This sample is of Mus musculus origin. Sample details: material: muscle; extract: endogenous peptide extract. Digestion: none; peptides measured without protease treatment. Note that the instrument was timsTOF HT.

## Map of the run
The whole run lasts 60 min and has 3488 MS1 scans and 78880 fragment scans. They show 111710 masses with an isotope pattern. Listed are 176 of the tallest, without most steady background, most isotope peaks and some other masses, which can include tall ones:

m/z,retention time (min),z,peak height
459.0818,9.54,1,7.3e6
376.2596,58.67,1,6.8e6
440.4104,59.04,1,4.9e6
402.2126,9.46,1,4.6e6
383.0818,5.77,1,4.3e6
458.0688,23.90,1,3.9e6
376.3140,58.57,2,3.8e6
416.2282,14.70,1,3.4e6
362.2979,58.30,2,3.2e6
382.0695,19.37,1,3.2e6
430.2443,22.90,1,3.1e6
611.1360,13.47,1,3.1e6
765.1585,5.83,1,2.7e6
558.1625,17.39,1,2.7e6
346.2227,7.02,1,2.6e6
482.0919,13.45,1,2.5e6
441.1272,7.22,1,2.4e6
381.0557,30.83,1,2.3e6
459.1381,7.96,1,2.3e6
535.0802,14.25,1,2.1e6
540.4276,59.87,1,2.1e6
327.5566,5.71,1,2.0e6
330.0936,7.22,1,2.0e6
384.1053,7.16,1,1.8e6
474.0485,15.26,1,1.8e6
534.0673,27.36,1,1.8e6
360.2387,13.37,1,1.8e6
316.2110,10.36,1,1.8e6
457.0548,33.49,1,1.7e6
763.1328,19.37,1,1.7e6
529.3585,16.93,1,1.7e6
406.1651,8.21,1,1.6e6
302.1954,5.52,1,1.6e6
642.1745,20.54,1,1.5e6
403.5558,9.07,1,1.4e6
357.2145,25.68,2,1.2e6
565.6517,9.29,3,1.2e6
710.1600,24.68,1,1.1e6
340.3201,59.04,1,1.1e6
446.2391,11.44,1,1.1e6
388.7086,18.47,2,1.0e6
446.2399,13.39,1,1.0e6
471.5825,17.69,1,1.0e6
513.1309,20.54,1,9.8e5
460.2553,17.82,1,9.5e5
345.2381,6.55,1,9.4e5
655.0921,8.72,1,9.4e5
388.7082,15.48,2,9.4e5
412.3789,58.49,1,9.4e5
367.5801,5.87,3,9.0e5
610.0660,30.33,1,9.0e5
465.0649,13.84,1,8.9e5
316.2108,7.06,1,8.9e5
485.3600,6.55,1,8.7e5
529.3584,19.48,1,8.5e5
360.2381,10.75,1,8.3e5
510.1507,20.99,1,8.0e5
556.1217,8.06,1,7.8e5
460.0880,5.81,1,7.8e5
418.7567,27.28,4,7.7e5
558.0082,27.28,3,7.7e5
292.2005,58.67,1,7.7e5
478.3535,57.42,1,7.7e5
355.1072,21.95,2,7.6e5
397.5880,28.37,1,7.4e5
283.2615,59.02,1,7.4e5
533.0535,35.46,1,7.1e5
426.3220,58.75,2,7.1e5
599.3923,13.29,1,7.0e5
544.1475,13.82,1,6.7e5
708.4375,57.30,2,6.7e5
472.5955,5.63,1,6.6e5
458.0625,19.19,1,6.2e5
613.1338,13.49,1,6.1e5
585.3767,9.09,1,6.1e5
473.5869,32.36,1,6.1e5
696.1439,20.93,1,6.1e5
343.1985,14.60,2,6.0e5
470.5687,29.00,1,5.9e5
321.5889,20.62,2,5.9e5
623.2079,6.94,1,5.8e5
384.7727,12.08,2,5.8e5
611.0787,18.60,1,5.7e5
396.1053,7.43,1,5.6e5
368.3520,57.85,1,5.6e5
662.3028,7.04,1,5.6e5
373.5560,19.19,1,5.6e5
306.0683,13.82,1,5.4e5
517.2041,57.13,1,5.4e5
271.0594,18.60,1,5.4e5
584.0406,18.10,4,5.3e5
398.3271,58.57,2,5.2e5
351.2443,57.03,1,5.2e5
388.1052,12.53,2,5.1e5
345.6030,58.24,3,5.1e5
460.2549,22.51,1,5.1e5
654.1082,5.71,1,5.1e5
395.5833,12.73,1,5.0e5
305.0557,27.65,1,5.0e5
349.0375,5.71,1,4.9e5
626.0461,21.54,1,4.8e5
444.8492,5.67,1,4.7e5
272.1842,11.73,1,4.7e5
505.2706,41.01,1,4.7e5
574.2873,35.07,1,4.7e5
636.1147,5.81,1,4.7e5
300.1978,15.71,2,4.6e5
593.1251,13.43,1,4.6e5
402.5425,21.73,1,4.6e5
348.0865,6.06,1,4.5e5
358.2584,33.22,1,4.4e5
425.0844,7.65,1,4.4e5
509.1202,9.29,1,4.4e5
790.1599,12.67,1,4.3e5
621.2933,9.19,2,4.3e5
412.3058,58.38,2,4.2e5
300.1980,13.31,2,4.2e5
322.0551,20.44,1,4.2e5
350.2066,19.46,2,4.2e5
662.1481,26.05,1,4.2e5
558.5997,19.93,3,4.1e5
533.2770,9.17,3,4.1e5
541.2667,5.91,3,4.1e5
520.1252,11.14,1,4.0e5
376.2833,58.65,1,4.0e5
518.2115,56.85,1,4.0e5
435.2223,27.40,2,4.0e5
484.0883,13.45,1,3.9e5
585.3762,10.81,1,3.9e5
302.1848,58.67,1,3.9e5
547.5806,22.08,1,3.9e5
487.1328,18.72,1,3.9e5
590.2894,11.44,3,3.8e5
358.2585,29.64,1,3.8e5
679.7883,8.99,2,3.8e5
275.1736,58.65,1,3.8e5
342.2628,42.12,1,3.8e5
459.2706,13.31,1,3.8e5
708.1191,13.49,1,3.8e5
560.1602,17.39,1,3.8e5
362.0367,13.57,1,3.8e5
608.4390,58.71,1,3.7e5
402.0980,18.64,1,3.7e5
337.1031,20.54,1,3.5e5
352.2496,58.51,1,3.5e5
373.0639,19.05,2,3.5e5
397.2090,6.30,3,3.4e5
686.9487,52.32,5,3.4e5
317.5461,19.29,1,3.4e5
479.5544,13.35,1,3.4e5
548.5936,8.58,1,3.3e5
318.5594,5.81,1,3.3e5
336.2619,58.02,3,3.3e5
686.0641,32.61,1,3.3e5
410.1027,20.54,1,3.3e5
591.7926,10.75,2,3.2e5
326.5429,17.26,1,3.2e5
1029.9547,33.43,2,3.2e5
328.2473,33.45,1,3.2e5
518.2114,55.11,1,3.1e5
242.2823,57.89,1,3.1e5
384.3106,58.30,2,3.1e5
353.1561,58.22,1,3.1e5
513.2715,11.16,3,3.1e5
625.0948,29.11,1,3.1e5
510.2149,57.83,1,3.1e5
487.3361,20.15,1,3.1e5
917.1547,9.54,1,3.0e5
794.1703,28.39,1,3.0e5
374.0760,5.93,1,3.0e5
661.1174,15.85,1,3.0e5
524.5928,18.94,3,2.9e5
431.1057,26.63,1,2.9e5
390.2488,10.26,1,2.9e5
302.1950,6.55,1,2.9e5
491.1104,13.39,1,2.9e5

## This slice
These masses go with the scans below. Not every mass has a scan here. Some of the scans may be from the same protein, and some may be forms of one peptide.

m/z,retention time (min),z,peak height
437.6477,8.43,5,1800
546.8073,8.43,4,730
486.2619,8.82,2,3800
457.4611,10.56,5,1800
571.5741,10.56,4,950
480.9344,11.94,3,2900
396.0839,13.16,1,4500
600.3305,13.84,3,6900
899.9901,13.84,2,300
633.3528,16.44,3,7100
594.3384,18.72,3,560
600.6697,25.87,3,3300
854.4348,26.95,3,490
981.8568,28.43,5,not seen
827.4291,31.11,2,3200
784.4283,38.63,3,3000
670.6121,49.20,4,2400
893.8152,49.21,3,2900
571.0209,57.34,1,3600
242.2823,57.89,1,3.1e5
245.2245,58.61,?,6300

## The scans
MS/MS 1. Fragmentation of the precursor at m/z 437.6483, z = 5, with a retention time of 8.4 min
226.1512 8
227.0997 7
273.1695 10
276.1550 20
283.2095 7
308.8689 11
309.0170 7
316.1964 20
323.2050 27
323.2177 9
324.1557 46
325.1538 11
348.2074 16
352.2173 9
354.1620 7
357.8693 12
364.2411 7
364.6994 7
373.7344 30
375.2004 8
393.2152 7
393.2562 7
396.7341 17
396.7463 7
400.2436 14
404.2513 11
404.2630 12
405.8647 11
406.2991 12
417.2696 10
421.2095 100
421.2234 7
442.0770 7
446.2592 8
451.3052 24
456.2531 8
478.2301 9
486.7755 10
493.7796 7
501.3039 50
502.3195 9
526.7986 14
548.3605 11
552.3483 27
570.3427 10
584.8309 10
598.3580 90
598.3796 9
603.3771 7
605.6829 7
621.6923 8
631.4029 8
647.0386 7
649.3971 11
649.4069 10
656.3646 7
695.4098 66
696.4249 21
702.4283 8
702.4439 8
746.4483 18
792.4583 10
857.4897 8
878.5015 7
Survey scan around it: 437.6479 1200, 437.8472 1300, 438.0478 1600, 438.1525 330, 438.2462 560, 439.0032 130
Labelled peaks: y2 276.1550 | y3 404.2513 | y4 501.3039 | y5 598.3580 | y6 695.4098 | y6++ 348.2074 | y7 792.4583 | y7++ 396.7341 | b2 227.0997 | b3 324.1557 | b4 421.2095 | a4 393.2152 | internal-PPK 323.2050 | internal-PPKK 451.3052 | internal-PPKKT 552.3483 | internal-PPKKTP 649.4069
Candidate: PEPPPEPPKKTPPPPPPKKE
Confidence: 0.99

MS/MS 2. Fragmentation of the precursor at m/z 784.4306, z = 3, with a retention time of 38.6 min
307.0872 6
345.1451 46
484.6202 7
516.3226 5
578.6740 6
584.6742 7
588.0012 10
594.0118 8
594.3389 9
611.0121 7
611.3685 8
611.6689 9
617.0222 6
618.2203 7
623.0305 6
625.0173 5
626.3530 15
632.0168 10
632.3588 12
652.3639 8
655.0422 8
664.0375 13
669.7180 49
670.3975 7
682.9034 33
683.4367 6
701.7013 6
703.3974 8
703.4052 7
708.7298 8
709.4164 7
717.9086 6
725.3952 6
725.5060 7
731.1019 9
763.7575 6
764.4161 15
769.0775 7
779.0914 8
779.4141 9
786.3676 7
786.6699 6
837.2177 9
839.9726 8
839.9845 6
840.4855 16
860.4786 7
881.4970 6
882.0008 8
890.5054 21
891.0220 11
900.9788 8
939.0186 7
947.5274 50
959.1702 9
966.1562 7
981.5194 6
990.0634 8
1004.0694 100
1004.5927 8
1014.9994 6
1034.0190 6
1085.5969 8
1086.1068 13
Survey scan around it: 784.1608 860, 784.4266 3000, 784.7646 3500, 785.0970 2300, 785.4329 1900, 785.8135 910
Labelled peaks: y2 345.1451 | b13++ 682.9034 | b16++ 839.9845 | b17++ 890.5054 | b18++ 947.5274 | b19++ 1004.0694 | b20++ 1085.5969 | b14-NH3++ 717.9086 | b17-H2O++ 881.4970 | b17-NH3++ 882.0008 | b18-NH3++ 939.0186 | b20++ isotope 1086.1068
Candidate: SQKVASNPGLRIISLNTNLYY
Confidence: 0.90

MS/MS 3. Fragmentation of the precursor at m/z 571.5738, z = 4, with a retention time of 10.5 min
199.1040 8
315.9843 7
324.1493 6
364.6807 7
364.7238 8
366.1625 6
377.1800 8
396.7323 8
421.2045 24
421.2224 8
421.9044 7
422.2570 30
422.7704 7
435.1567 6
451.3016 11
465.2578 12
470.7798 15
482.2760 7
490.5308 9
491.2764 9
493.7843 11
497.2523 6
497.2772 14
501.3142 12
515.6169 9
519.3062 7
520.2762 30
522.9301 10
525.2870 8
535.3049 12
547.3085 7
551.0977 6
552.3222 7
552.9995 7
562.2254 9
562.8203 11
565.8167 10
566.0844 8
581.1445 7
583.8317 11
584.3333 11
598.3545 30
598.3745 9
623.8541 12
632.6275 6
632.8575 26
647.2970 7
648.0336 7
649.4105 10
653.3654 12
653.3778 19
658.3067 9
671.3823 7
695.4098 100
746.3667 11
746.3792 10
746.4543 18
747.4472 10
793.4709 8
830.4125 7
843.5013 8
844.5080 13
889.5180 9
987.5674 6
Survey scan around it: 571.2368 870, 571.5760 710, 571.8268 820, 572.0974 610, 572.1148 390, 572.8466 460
Against scan 1, this peptide measures about 99.06 Da heavier. Shared peaks include that scan's y5, y6 and y7++. Moved by the same mass: scan 1's b4 to 520.2762 (b5 here).
Labelled peaks: y5 598.3545 | y6 695.4098 | y7++ 396.7323 | y8 889.5180 | y9++ 493.7843 | y18+++ 653.3778 | b5 520.2762 | b7 746.3667 | y10-H2O++ 535.3049 | internal-PEPP 421.2045 | internal-PPKK 451.3016
Candidate: VPEPPPEPPKKTPPPPPPKKE
Confidence: 0.90

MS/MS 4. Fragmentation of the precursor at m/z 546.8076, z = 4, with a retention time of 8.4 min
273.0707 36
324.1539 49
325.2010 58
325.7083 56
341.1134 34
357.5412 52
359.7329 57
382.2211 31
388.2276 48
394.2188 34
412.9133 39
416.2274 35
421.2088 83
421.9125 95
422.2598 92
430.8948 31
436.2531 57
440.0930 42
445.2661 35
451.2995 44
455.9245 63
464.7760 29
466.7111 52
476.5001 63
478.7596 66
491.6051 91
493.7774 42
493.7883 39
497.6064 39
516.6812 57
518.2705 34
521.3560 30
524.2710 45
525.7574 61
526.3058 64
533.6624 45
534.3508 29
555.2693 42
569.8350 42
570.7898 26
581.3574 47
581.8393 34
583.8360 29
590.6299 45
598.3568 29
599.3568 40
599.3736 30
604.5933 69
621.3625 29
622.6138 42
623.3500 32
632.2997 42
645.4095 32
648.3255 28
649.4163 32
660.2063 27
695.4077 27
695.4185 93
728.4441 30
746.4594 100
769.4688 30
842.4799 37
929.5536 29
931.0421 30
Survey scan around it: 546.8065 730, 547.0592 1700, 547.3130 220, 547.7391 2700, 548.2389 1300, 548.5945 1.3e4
Same neutral mass as scan 1, at another charge and at about the same time. Recurring here: that scan's b3, b4, y5 and y6.
Labelled peaks: y5 598.3568 | y6 695.4077 | y8++ 445.2661 | y9++ 493.7883 | y14++ 769.4688 | y17++ 931.0421 | b3 324.1539 | b4 421.2088 | b5 518.2705 | y7-NH3++ 388.2276 | y8-H2O++ 436.2531 | y11-H2O++ 599.3568
Candidate: PEPPPEPPKKTPPPPPPKKE
Confidence: 0.90

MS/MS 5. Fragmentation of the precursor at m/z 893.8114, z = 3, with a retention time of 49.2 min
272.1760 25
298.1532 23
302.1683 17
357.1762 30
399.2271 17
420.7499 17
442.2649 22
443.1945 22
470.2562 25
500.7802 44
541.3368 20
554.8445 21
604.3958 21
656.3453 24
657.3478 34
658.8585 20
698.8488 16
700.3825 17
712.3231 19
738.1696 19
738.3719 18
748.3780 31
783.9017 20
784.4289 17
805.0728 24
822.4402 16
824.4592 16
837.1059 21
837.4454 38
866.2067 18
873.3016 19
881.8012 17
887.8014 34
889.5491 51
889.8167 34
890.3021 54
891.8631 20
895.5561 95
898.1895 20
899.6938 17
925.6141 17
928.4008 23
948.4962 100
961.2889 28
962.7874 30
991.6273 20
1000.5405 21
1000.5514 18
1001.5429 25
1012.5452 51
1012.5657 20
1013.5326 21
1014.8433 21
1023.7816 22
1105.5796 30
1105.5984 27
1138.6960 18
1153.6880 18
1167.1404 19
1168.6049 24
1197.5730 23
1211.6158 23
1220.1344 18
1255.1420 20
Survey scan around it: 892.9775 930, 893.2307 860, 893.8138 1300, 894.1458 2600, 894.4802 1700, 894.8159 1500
Labelled peaks: y4 443.1945 | y9 1000.5514 | y9++ 500.7802 | y12++ 657.3478 | y17++ 948.4962 | y18++ 1012.5452 | y19++ 1105.5796 | y22++ 1255.1420 | y22+++ 837.1059 | b4 357.1762 | b5 470.2562 | b6 656.3453 | b7 784.4289 | b13++ 748.3780 | b14++ 783.9017 | b22-H2O++ 1167.1404 | a5 442.2649 | p-H2O+++ 887.8014 | internal-IST 302.1683 | y22+++ isotope 837.4454
Candidate: AVADLWKPWLGEEAISTLKKGGFY
Confidence: 0.90

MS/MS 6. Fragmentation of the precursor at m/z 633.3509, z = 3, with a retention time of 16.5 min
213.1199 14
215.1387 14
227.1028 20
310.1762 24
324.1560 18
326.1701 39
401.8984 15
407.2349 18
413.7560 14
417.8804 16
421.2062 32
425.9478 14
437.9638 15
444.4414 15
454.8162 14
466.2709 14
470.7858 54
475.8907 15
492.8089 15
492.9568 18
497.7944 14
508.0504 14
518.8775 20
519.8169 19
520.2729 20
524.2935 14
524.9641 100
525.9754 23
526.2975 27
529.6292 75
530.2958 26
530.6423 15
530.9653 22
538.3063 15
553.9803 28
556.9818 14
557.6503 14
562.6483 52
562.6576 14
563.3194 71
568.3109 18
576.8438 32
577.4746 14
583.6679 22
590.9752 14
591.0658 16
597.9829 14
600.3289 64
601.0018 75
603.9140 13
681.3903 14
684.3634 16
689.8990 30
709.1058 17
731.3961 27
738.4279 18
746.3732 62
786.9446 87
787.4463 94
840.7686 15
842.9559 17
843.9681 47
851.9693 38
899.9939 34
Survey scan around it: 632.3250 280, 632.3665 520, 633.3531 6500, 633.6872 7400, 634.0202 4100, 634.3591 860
Compared with scan 3, this peptide measures about 385.24 Da lighter. Recurring here: scan 3's b5 and b7. Moved by the same mass, divided by the ion's charge: that scan's y5 to 213.1199 (y2 here), y6 to 310.1762 (y3 here), y18+++ to 524.9641 (y15+++ here).
Labelled peaks: y2 213.1199 | y3 310.1762 | y4 407.2349 | y11++ 576.8438 | y13++ 689.8990 | y14++ 738.4279 | y15++ 786.9446 | y15+++ 524.9641 | y17++ 899.9939 | y17+++ 600.3289 | b3 326.1701 | b5 520.2729 | b7 746.3732 | y7-H2O 684.3634 | y9-H2O++ 470.7858 | y13-NH3++ 681.3903 | y16-NH3++ 842.9559 | internal-PEP 324.1560 | internal-PEPP 421.2062 | y15++ isotope 787.4463
Candidate: VPEPPPEPPKKTPPPPPP
Confidence: 0.90

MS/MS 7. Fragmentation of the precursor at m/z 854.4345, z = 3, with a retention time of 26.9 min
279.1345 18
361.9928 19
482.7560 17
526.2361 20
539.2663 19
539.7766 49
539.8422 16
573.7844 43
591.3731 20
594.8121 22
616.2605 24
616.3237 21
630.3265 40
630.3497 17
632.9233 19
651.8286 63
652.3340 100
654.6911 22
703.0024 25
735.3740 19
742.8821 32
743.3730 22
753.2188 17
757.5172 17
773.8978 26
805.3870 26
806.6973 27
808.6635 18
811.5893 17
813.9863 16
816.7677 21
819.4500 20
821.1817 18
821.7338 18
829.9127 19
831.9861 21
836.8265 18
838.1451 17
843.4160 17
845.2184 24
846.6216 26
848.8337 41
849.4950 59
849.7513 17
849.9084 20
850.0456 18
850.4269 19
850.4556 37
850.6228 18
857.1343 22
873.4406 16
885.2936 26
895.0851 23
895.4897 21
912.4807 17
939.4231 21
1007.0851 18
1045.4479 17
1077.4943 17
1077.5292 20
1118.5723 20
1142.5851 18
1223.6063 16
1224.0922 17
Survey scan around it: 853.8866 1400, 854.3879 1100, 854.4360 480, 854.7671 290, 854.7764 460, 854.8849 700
Labelled peaks: y2 279.1345 | y9 1077.5292 | y9++ 539.2663 | y11++ 651.8286 | b6 652.3340 | b10++ 573.7844 | b11++ 630.3265 | b13++ 742.8821 | b21++ 1223.6063
Candidate: AQQNLPHQTQIPQPQTTGKWYP
Confidence: 0.90

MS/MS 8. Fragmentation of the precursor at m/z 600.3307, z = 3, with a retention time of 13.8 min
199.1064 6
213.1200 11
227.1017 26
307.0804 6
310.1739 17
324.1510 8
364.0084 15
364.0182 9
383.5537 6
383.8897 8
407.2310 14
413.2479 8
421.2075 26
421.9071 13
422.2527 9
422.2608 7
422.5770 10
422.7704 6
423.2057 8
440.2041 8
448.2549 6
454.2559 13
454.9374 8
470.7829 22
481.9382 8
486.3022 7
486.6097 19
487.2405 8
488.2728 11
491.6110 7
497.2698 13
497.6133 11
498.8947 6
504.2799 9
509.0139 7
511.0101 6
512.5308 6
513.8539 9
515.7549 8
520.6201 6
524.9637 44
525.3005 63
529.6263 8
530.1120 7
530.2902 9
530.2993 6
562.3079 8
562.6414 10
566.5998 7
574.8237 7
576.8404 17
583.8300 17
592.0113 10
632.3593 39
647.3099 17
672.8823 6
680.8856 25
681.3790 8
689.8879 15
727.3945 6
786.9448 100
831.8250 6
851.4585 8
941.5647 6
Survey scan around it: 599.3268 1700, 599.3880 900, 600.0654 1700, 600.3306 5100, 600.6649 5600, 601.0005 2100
Relative to scan 6, this peptide measures about 99.06 Da lighter. The peaks in common include that scan's y2, y3, y4, y11++, y13++, y15++ and y15+++. Moved by the same mass: scan 6's b5 to 421.2075 (b4 here), b7 to 647.3099 (b6 here).
Labelled peaks: y2 213.1200 | y3 310.1739 | y4 407.2310 | y5 504.2799 | y11++ 576.8404 | y13++ 689.8879 | y15++ 786.9448 | y15+++ 524.9637 | y16++ 851.4585 | b2 227.1017 | b3 324.1510 | b4 421.2075 | b6 647.3099 | y9-H2O++ 470.7829 | y12-H2O++ 632.3593 | y13-H2O++ 680.8856 | y13-NH3++ 681.3790 | a2 199.1064 | y15+++ isotope 525.3005
Candidate: PEPPPEPPKKTPPPPPP
Confidence: 0.99

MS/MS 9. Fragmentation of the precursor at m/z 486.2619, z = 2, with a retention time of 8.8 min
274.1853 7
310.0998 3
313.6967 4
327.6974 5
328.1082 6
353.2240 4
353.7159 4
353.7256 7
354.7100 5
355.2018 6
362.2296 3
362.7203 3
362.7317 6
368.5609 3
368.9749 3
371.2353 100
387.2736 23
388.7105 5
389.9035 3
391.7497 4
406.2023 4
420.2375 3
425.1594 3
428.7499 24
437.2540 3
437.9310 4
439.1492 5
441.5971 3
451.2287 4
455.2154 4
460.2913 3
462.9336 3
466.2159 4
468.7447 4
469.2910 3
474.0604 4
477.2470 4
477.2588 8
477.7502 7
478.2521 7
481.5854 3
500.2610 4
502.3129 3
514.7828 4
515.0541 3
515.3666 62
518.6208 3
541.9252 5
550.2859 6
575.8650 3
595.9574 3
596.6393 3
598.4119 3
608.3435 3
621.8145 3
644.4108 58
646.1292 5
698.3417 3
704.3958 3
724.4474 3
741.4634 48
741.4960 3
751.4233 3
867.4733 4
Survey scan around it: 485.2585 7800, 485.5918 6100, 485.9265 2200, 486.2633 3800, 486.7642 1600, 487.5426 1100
Labelled peaks: y2 274.1853 | y3 387.2736 | y4 515.3666 | y5 644.4108 | y6 741.4634 | y6++ 371.2353 | y7++ 428.7499 | b6 698.3417 | y6-NH3 724.4474 | y6-H2O++ 362.2296 | y6-NH3++ 362.7203 | y7-NH3++ 420.2375 | b3-H2O 310.0998 | b4-H2O 439.1492 | p-H2O++ 477.2588 | p-NH3++ 477.7502 | p-NH3++ isotope 478.2521
Candidate: DDPEKIVR
Confidence: 0.99

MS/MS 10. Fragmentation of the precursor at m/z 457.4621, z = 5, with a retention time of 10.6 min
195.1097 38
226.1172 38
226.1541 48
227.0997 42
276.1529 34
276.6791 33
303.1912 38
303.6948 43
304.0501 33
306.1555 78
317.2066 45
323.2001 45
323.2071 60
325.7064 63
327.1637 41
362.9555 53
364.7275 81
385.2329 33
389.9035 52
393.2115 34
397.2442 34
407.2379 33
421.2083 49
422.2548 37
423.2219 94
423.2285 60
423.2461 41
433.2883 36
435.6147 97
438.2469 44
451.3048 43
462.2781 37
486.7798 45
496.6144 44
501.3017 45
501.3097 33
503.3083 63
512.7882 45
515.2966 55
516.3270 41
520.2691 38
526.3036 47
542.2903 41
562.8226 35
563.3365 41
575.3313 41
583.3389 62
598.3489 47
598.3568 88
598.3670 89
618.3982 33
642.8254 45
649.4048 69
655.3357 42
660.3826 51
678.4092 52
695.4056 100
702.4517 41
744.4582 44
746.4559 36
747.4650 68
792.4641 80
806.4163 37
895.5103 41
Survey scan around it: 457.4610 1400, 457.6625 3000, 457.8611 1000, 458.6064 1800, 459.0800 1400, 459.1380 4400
The same neutral mass as scan 3, in a different charge state and at about the same time. Recurring here: scan 3's b5, y5 and y6.
Labelled peaks: y2 276.1529 | y4 501.3017 | y5 598.3568 | y6 695.4056 | y7 792.4641 | b4 423.2219 | b5 520.2691
Candidate: VPEPPPEPPKKTPPPPPPKKE
Confidence: 0.90

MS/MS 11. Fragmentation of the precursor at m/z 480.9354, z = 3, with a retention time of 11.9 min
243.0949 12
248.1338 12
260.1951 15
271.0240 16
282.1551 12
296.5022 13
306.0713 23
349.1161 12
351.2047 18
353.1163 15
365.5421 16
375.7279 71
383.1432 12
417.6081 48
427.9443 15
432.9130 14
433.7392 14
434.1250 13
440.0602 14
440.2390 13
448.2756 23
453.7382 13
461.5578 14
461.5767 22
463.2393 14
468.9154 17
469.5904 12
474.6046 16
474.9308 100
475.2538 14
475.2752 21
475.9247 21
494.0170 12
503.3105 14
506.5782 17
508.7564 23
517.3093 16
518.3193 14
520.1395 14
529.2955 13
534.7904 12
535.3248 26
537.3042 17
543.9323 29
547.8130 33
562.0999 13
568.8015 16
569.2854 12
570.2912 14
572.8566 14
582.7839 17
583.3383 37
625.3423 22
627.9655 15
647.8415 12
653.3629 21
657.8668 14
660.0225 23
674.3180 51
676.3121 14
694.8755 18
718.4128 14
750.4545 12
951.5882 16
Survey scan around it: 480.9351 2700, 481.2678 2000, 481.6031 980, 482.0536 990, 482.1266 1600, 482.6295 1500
Labelled peaks: y2 260.1951 | y4 535.3248 | y6 750.4545 | y6++ 375.7279 | y9++ 547.8130 | y9+++ 365.5421 | y10++ 583.3383 | b8++ 453.7382 | b11++ 647.8415 | y4-H2O 517.3093 | b6-NH3 674.3180 | b9-H2O++ 508.7564 | b10-NH3++ 582.7839 | p-H2O+++ 474.9308 | p-NH3+++ 475.2538
Candidate: QFATKDSKQFLK
Confidence: 0.99

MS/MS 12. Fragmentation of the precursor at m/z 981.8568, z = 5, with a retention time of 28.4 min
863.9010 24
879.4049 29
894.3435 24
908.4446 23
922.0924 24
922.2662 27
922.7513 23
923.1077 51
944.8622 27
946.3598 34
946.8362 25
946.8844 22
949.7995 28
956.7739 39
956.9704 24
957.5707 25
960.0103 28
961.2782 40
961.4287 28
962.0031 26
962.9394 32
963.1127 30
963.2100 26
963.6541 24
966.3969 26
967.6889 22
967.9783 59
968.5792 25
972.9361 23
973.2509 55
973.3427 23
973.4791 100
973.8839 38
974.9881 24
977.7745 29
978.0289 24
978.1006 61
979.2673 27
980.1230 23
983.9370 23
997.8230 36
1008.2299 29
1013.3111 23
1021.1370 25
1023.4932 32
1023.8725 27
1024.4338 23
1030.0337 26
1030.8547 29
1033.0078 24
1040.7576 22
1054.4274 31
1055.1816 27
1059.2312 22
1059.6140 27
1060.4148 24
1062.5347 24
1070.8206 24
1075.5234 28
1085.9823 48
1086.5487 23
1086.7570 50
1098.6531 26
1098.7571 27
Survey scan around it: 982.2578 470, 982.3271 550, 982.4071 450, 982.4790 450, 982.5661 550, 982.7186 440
Labelled peaks: no assignments
Candidate: unidentified

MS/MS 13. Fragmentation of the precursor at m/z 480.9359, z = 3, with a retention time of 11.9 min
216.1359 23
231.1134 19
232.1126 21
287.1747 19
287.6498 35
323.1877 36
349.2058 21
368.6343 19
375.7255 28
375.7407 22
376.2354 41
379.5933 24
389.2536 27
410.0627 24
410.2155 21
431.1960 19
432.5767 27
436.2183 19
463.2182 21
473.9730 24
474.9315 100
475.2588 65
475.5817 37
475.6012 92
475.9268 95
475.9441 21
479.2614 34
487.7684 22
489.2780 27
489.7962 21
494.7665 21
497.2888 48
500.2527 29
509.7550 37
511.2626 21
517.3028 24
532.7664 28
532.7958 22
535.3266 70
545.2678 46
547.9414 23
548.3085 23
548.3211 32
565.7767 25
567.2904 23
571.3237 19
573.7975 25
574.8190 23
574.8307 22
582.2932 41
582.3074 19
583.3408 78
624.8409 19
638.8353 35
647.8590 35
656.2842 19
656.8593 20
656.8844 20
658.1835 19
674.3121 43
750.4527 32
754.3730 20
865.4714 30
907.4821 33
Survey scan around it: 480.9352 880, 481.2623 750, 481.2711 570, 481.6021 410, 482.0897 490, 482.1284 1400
Same precursor as scan 11 and at about the same time. Recurring here: that scan's y4, y6, y6++ and y10++.
Labelled peaks: y4 535.3266 | y6 750.4527 | y6++ 375.7255 | y7 865.4714 | y8++ 497.2888 | y10++ 583.3408 | y11++ 656.8593 | y3-H2O 389.2536 | y10-NH3++ 574.8190 | y11-H2O++ 647.8590 | b4-NH3 431.1960 | b6-NH3 674.3121 | b10-H2O++ 582.2932 | b11-H2O++ 638.8353 | p-H2O+++ 474.9315 | p-NH3+++ 475.2588
Candidate: QFATKDSKQFLK
Confidence: 0.99

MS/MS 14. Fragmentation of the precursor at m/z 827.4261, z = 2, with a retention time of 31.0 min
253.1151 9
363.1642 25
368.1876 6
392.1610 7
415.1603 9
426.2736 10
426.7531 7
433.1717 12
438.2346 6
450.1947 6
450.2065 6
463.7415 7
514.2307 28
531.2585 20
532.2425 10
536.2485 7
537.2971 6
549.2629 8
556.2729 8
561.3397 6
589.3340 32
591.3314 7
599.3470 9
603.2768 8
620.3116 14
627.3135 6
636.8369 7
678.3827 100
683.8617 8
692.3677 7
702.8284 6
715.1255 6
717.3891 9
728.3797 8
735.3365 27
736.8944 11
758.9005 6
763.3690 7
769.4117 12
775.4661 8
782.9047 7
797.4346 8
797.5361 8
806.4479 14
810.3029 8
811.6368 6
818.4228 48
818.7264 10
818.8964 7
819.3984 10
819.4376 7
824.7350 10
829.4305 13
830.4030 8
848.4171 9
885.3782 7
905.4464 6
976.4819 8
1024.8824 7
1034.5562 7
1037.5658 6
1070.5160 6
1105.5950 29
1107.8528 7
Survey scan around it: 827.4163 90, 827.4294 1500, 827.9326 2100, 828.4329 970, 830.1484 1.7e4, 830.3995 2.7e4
Labelled peaks: y2 253.1151 | y6 678.3827 | y7 806.4479 | y9 1034.5562 | y10 1105.5950 | b3 363.1642 | b4 450.1947 | b5 549.2629 | b6 620.3116 | b7 735.3365 | b8 848.4171 | b9 976.4819 | b14++ 782.9047 | b4-NH3 433.1717 | b5-H2O 531.2585 | b5-NH3 532.2425 | b6-NH3 603.2768 | b8-H2O 830.4030 | b13-H2O++ 692.3677 | p-H2O++ 818.4228 | internal-PKSL 426.2736 | internal-PKSLY 589.3340
Candidate: QAYSVADLQPKSLYA
Confidence: 0.99

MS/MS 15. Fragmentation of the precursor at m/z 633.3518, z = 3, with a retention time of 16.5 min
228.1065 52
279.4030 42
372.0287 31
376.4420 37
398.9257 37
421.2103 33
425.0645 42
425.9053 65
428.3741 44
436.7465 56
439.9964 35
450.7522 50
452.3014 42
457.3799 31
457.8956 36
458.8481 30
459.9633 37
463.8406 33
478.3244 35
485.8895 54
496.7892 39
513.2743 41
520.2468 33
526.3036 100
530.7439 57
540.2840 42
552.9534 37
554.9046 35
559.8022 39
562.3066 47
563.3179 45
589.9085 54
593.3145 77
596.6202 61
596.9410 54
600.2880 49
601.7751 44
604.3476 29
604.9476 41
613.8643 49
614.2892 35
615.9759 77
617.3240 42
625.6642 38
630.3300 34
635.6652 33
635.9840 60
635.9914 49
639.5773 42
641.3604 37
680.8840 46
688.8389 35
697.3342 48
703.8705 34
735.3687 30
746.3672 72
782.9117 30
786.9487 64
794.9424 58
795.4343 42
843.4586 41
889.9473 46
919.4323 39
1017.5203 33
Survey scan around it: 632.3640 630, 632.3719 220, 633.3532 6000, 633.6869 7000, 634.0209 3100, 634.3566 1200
Labelled peaks: y12++ 641.3604 | y15++ 786.9487 | b6 617.3240 | b7 746.3672 | b15++ 794.9424 | b16++ 843.4586 | y13-H2O++ 680.8840
Candidate: VPEPPPEPPKKTPPPPPP
Confidence: 0.90

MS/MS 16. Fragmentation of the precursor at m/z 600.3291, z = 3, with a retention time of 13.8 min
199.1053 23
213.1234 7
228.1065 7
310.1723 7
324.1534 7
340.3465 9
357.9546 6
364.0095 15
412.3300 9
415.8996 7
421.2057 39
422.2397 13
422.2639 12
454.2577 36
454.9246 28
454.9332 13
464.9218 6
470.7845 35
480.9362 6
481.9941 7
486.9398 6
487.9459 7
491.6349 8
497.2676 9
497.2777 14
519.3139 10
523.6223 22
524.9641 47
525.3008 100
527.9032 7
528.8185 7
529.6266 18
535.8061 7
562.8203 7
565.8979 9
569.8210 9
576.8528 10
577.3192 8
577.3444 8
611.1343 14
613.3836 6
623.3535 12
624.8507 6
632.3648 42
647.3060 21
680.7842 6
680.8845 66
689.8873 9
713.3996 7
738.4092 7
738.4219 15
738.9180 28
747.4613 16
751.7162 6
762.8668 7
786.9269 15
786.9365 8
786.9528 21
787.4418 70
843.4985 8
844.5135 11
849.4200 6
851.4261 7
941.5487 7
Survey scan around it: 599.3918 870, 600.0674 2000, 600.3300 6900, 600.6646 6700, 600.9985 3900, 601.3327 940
The same precursor as scan 8 and at about the same time. The peaks in common include that scan's b4, b6, y2, y3, y11++, y13++, y15++ and y15+++.
Labelled peaks: y2 213.1234 | y3 310.1723 | y11++ 576.8528 | y13++ 689.8873 | y14++ 738.4219 | y15++ 786.9365 | y15+++ 524.9641 | b3 324.1534 | b4 421.2057 | b6 647.3060 | y9-NH3 941.5487 | y9-H2O++ 470.7845 | y10-H2O++ 519.3139 | y12-H2O++ 632.3648 | y13-H2O++ 680.8845 | a2 199.1053
Candidate: PEPPPEPPKKTPPPPPP
Confidence: 0.90

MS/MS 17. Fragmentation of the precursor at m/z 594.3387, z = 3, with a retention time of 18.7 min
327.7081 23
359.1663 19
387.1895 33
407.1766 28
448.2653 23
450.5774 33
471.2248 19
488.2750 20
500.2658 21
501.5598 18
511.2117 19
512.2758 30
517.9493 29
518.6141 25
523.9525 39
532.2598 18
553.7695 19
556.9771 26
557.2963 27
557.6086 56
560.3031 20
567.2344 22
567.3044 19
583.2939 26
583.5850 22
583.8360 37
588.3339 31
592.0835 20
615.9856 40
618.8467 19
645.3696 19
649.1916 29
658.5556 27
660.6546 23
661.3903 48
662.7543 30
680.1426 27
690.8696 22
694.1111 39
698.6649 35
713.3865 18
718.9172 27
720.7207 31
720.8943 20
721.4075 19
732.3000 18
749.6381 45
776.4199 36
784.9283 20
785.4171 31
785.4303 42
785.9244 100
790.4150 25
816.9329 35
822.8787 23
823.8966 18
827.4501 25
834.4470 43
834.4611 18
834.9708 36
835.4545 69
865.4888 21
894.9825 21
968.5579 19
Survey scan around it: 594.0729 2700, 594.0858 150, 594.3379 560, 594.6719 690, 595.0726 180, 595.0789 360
Labelled peaks: y7 865.4888 | y12++ 720.8943 | y13++ 784.9283 | y14++ 834.4611 | y13-NH3++ 776.4199 | p-H2O+++ 588.3339
Candidate: LVQQFATKDSKQFLK
Confidence: 0.90

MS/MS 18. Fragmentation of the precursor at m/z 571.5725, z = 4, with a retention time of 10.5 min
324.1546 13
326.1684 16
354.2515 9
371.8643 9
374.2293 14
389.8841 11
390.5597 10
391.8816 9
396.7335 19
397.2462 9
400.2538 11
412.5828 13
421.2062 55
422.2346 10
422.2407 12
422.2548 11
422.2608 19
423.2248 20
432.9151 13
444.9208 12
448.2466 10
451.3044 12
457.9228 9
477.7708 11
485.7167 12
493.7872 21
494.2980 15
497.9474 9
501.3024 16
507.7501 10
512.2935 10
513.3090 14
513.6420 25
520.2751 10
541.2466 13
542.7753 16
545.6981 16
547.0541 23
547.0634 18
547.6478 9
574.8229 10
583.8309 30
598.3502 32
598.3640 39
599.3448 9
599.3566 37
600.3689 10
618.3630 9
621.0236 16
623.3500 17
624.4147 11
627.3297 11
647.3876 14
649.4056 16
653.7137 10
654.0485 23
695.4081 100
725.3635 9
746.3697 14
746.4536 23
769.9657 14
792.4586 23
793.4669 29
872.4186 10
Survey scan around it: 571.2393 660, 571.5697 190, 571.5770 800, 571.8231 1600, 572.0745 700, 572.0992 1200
The same precursor as scan 3 and at about the same time. Shared peaks include scan 3's b5, b7, y5, y6, y7++ and y9++.
Labelled peaks: y4 501.3024 | y5 598.3502 | y6 695.4081 | y7 792.4586 | y7++ 396.7335 | y9++ 493.7872 | y14+++ 513.3090 | y17+++ 621.0236 | b3 326.1684 | b4 423.2248 | b5 520.2751 | b7 746.3697 | b14+++ 497.9474 | y11-H2O++ 599.3566 | internal-PEP 324.1546 | internal-PKK 354.2515 | internal-PEPP 421.2062 | internal-PPKK 451.3044 | internal-PPKKTP 649.4056 | y14+++ isotope 513.6420
Candidate: VPEPPPEPPKKTPPPPPPKKE
Confidence: 0.90

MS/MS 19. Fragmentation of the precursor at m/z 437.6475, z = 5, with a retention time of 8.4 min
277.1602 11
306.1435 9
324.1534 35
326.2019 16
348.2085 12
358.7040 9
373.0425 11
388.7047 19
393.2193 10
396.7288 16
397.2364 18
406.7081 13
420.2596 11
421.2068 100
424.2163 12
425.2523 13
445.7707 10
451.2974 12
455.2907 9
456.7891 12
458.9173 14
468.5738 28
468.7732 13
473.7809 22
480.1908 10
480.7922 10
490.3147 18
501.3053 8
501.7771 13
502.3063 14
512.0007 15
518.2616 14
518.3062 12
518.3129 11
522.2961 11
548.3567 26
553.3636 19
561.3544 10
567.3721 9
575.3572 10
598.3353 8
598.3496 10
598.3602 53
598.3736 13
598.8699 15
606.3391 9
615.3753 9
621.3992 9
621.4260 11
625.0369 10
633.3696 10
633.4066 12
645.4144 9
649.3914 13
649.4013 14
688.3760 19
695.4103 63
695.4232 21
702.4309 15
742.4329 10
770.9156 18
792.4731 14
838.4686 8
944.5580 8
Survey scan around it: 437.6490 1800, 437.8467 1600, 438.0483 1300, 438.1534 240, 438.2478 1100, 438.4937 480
Same neutral mass as scan 4, at another charge and at about the same time. Shared peaks include that scan's b3, b4, b5, y5 and y6.
Labelled peaks: y4 501.3053 | y5 598.3602 | y6 695.4103 | y6++ 348.2085 | y7 792.4731 | y7++ 396.7288 | b3 324.1534 | b4 421.2068 | b5 518.2616 | b3-H2O 306.1435 | b13-NH3++ 688.3760 | internal-PPPK 420.2596 | internal-PPPKK 548.3567 | internal-PPKKTP 649.4013
Candidate: PEPPPEPPKKTPPPPPPKKE
Confidence: 0.90

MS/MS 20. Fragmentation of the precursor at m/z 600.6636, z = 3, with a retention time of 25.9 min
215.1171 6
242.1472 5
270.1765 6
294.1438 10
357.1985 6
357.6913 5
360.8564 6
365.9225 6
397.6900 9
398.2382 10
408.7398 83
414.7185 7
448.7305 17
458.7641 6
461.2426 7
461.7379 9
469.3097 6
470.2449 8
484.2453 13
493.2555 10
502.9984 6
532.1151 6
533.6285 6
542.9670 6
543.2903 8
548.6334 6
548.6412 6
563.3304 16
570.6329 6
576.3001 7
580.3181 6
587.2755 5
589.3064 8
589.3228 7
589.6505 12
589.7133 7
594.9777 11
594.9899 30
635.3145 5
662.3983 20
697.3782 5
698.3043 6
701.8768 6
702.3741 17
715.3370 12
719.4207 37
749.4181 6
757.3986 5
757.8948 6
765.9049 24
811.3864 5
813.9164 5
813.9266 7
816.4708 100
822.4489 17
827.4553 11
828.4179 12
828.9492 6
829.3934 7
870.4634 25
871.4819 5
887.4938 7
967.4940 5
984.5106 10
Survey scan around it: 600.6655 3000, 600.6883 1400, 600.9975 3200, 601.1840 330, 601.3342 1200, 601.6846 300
Labelled peaks: y2 294.1438 | y4 563.3304 | y5 662.3983 | y6 719.4207 | y7 816.4708 | y7++ 408.7398 | y12++ 701.8768 | y13++ 765.9049 | y14++ 822.4489 | y14+++ 548.6334 | b3 270.1765 | b4 398.2382 | b8 870.4634 | b9 984.5106 | b13++ 697.3782 | b15++ 827.4553 | y13-NH3++ 757.3986 | y14-NH3++ 813.9266 | b9-NH3 967.4940 | b9-NH3++ 484.2453 | p-NH3+++ 594.9899 | internal-VLQK 469.3097 | y13-NH3++ isotope 757.8948
Candidate: GVLQKETNNPGVRLFQ
Confidence: 0.99

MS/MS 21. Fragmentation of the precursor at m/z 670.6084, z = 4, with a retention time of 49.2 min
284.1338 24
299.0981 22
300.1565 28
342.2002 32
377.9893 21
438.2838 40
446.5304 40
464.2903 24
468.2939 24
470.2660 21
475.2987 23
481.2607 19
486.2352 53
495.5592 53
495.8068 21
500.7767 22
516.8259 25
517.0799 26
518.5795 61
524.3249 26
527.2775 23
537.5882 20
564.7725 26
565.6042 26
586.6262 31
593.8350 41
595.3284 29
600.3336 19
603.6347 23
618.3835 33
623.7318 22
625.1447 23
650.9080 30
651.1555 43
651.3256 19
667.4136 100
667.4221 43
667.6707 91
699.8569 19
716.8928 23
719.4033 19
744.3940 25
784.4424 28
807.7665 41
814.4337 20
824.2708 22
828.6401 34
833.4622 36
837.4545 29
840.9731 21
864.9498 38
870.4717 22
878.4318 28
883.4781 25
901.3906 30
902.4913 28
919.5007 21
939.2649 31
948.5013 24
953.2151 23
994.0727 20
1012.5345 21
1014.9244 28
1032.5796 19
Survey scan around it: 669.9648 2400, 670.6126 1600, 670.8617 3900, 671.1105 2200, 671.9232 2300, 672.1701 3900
Same neutral mass as scan 5, in a different charge state and at about the same time. The peaks in common include scan 5's b5, b7, y9++, y17++ and y18++.
Labelled peaks: y9++ 500.7767 | y17++ 948.5013 | y18++ 1012.5345 | b5 470.2660 | b7 784.4424 | b23+++ 833.4622
Candidate: AVADLWKPWLGEEAISTLKKGGFY
Confidence: 0.60
Alternatives: anything else, probability 0.40

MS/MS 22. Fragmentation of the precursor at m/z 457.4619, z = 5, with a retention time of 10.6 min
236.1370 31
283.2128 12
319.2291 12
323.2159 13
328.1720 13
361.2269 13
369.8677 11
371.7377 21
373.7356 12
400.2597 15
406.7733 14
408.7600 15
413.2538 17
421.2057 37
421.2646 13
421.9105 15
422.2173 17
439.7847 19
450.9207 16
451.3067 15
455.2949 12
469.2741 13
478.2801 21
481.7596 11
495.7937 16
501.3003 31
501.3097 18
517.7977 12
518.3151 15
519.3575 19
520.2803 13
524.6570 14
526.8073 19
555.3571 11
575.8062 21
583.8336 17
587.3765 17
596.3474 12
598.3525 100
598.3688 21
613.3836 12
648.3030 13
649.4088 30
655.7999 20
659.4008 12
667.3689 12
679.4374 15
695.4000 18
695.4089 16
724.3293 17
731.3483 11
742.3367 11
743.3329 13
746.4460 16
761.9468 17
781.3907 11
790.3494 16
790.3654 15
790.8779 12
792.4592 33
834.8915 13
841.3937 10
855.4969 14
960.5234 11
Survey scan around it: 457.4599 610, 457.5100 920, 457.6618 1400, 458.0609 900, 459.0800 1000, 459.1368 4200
The same precursor as scan 10 and at about the same time. The peaks in common include that scan's b5, y4, y5, y6 and y7.
Labelled peaks: y4 501.3003 | y5 598.3525 | y6 695.4089 | y7 792.4592 | b5 520.2803
Candidate: VPEPPPEPPKKTPPPPPPKKE
Confidence: 0.90

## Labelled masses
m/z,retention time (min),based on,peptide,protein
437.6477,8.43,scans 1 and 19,PEPPPEPPKKTPPPPPPKKE,Ryr1
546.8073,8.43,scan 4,PEPPPEPPKKTPPPPPPKKE,Ryr1
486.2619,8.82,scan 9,DDPEKIVR,Ryr1
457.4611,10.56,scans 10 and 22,VPEPPPEPPKKTPPPPPPKKE,Ryr1
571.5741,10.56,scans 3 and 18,VPEPPPEPPKKTPPPPPPKKE,Ryr1
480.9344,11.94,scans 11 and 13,QFATKDSKQFLK,Smpdl3a
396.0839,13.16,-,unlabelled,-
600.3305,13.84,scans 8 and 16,PEPPPEPPKKTPPPPPP,Ryr1
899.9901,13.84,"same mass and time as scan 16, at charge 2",PEPPPEPPKKTPPPPPP,Ryr1
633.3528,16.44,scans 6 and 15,VPEPPPEPPKKTPPPPPP,Ryr1
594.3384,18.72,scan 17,LVQQFATKDSKQFLK,Smpdl3a
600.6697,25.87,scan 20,GVLQKETNNPGVRLFQ,Smpdl3a
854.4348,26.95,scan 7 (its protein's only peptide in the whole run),AQQNLPHQTQIPQPQTTGKWYP,Sgce (rests on one peptide)
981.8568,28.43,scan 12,unlabelled,-
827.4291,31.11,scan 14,QAYSVADLQPKSLYA,Smpdl3a
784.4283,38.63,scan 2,SQKVASNPGLRIISLNTNLYY,Smpdl3a
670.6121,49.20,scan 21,AVADLWKPWLGEEAISTLKKGGFY (uncertain),"Smpdl3a, if the peptide is right"
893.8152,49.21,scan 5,AVADLWKPWLGEEAISTLKKGGFY,Smpdl3a
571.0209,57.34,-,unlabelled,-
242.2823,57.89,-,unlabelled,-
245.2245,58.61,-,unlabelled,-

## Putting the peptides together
- Scans 1, 3, 4, 6, 8, 9, 10, 15, 16, 18, 19 and 22: 5 peptides of Ryanodine receptor 1 (Ryr1, E9PZQ0). These scans cover residues 3588-3595 and 4508-4528 of its 5035 residues.
- Scans 2, 5, 11, 13, 14, 17 and 20: 6 peptides of Cyclic GMP-AMP phosphodiesterase SMPDL3A (Smpdl3a, P70158). These scans cover residues 167-211, 321-336 and 373-402 of its 445 residues. Scan 21 may belong here too.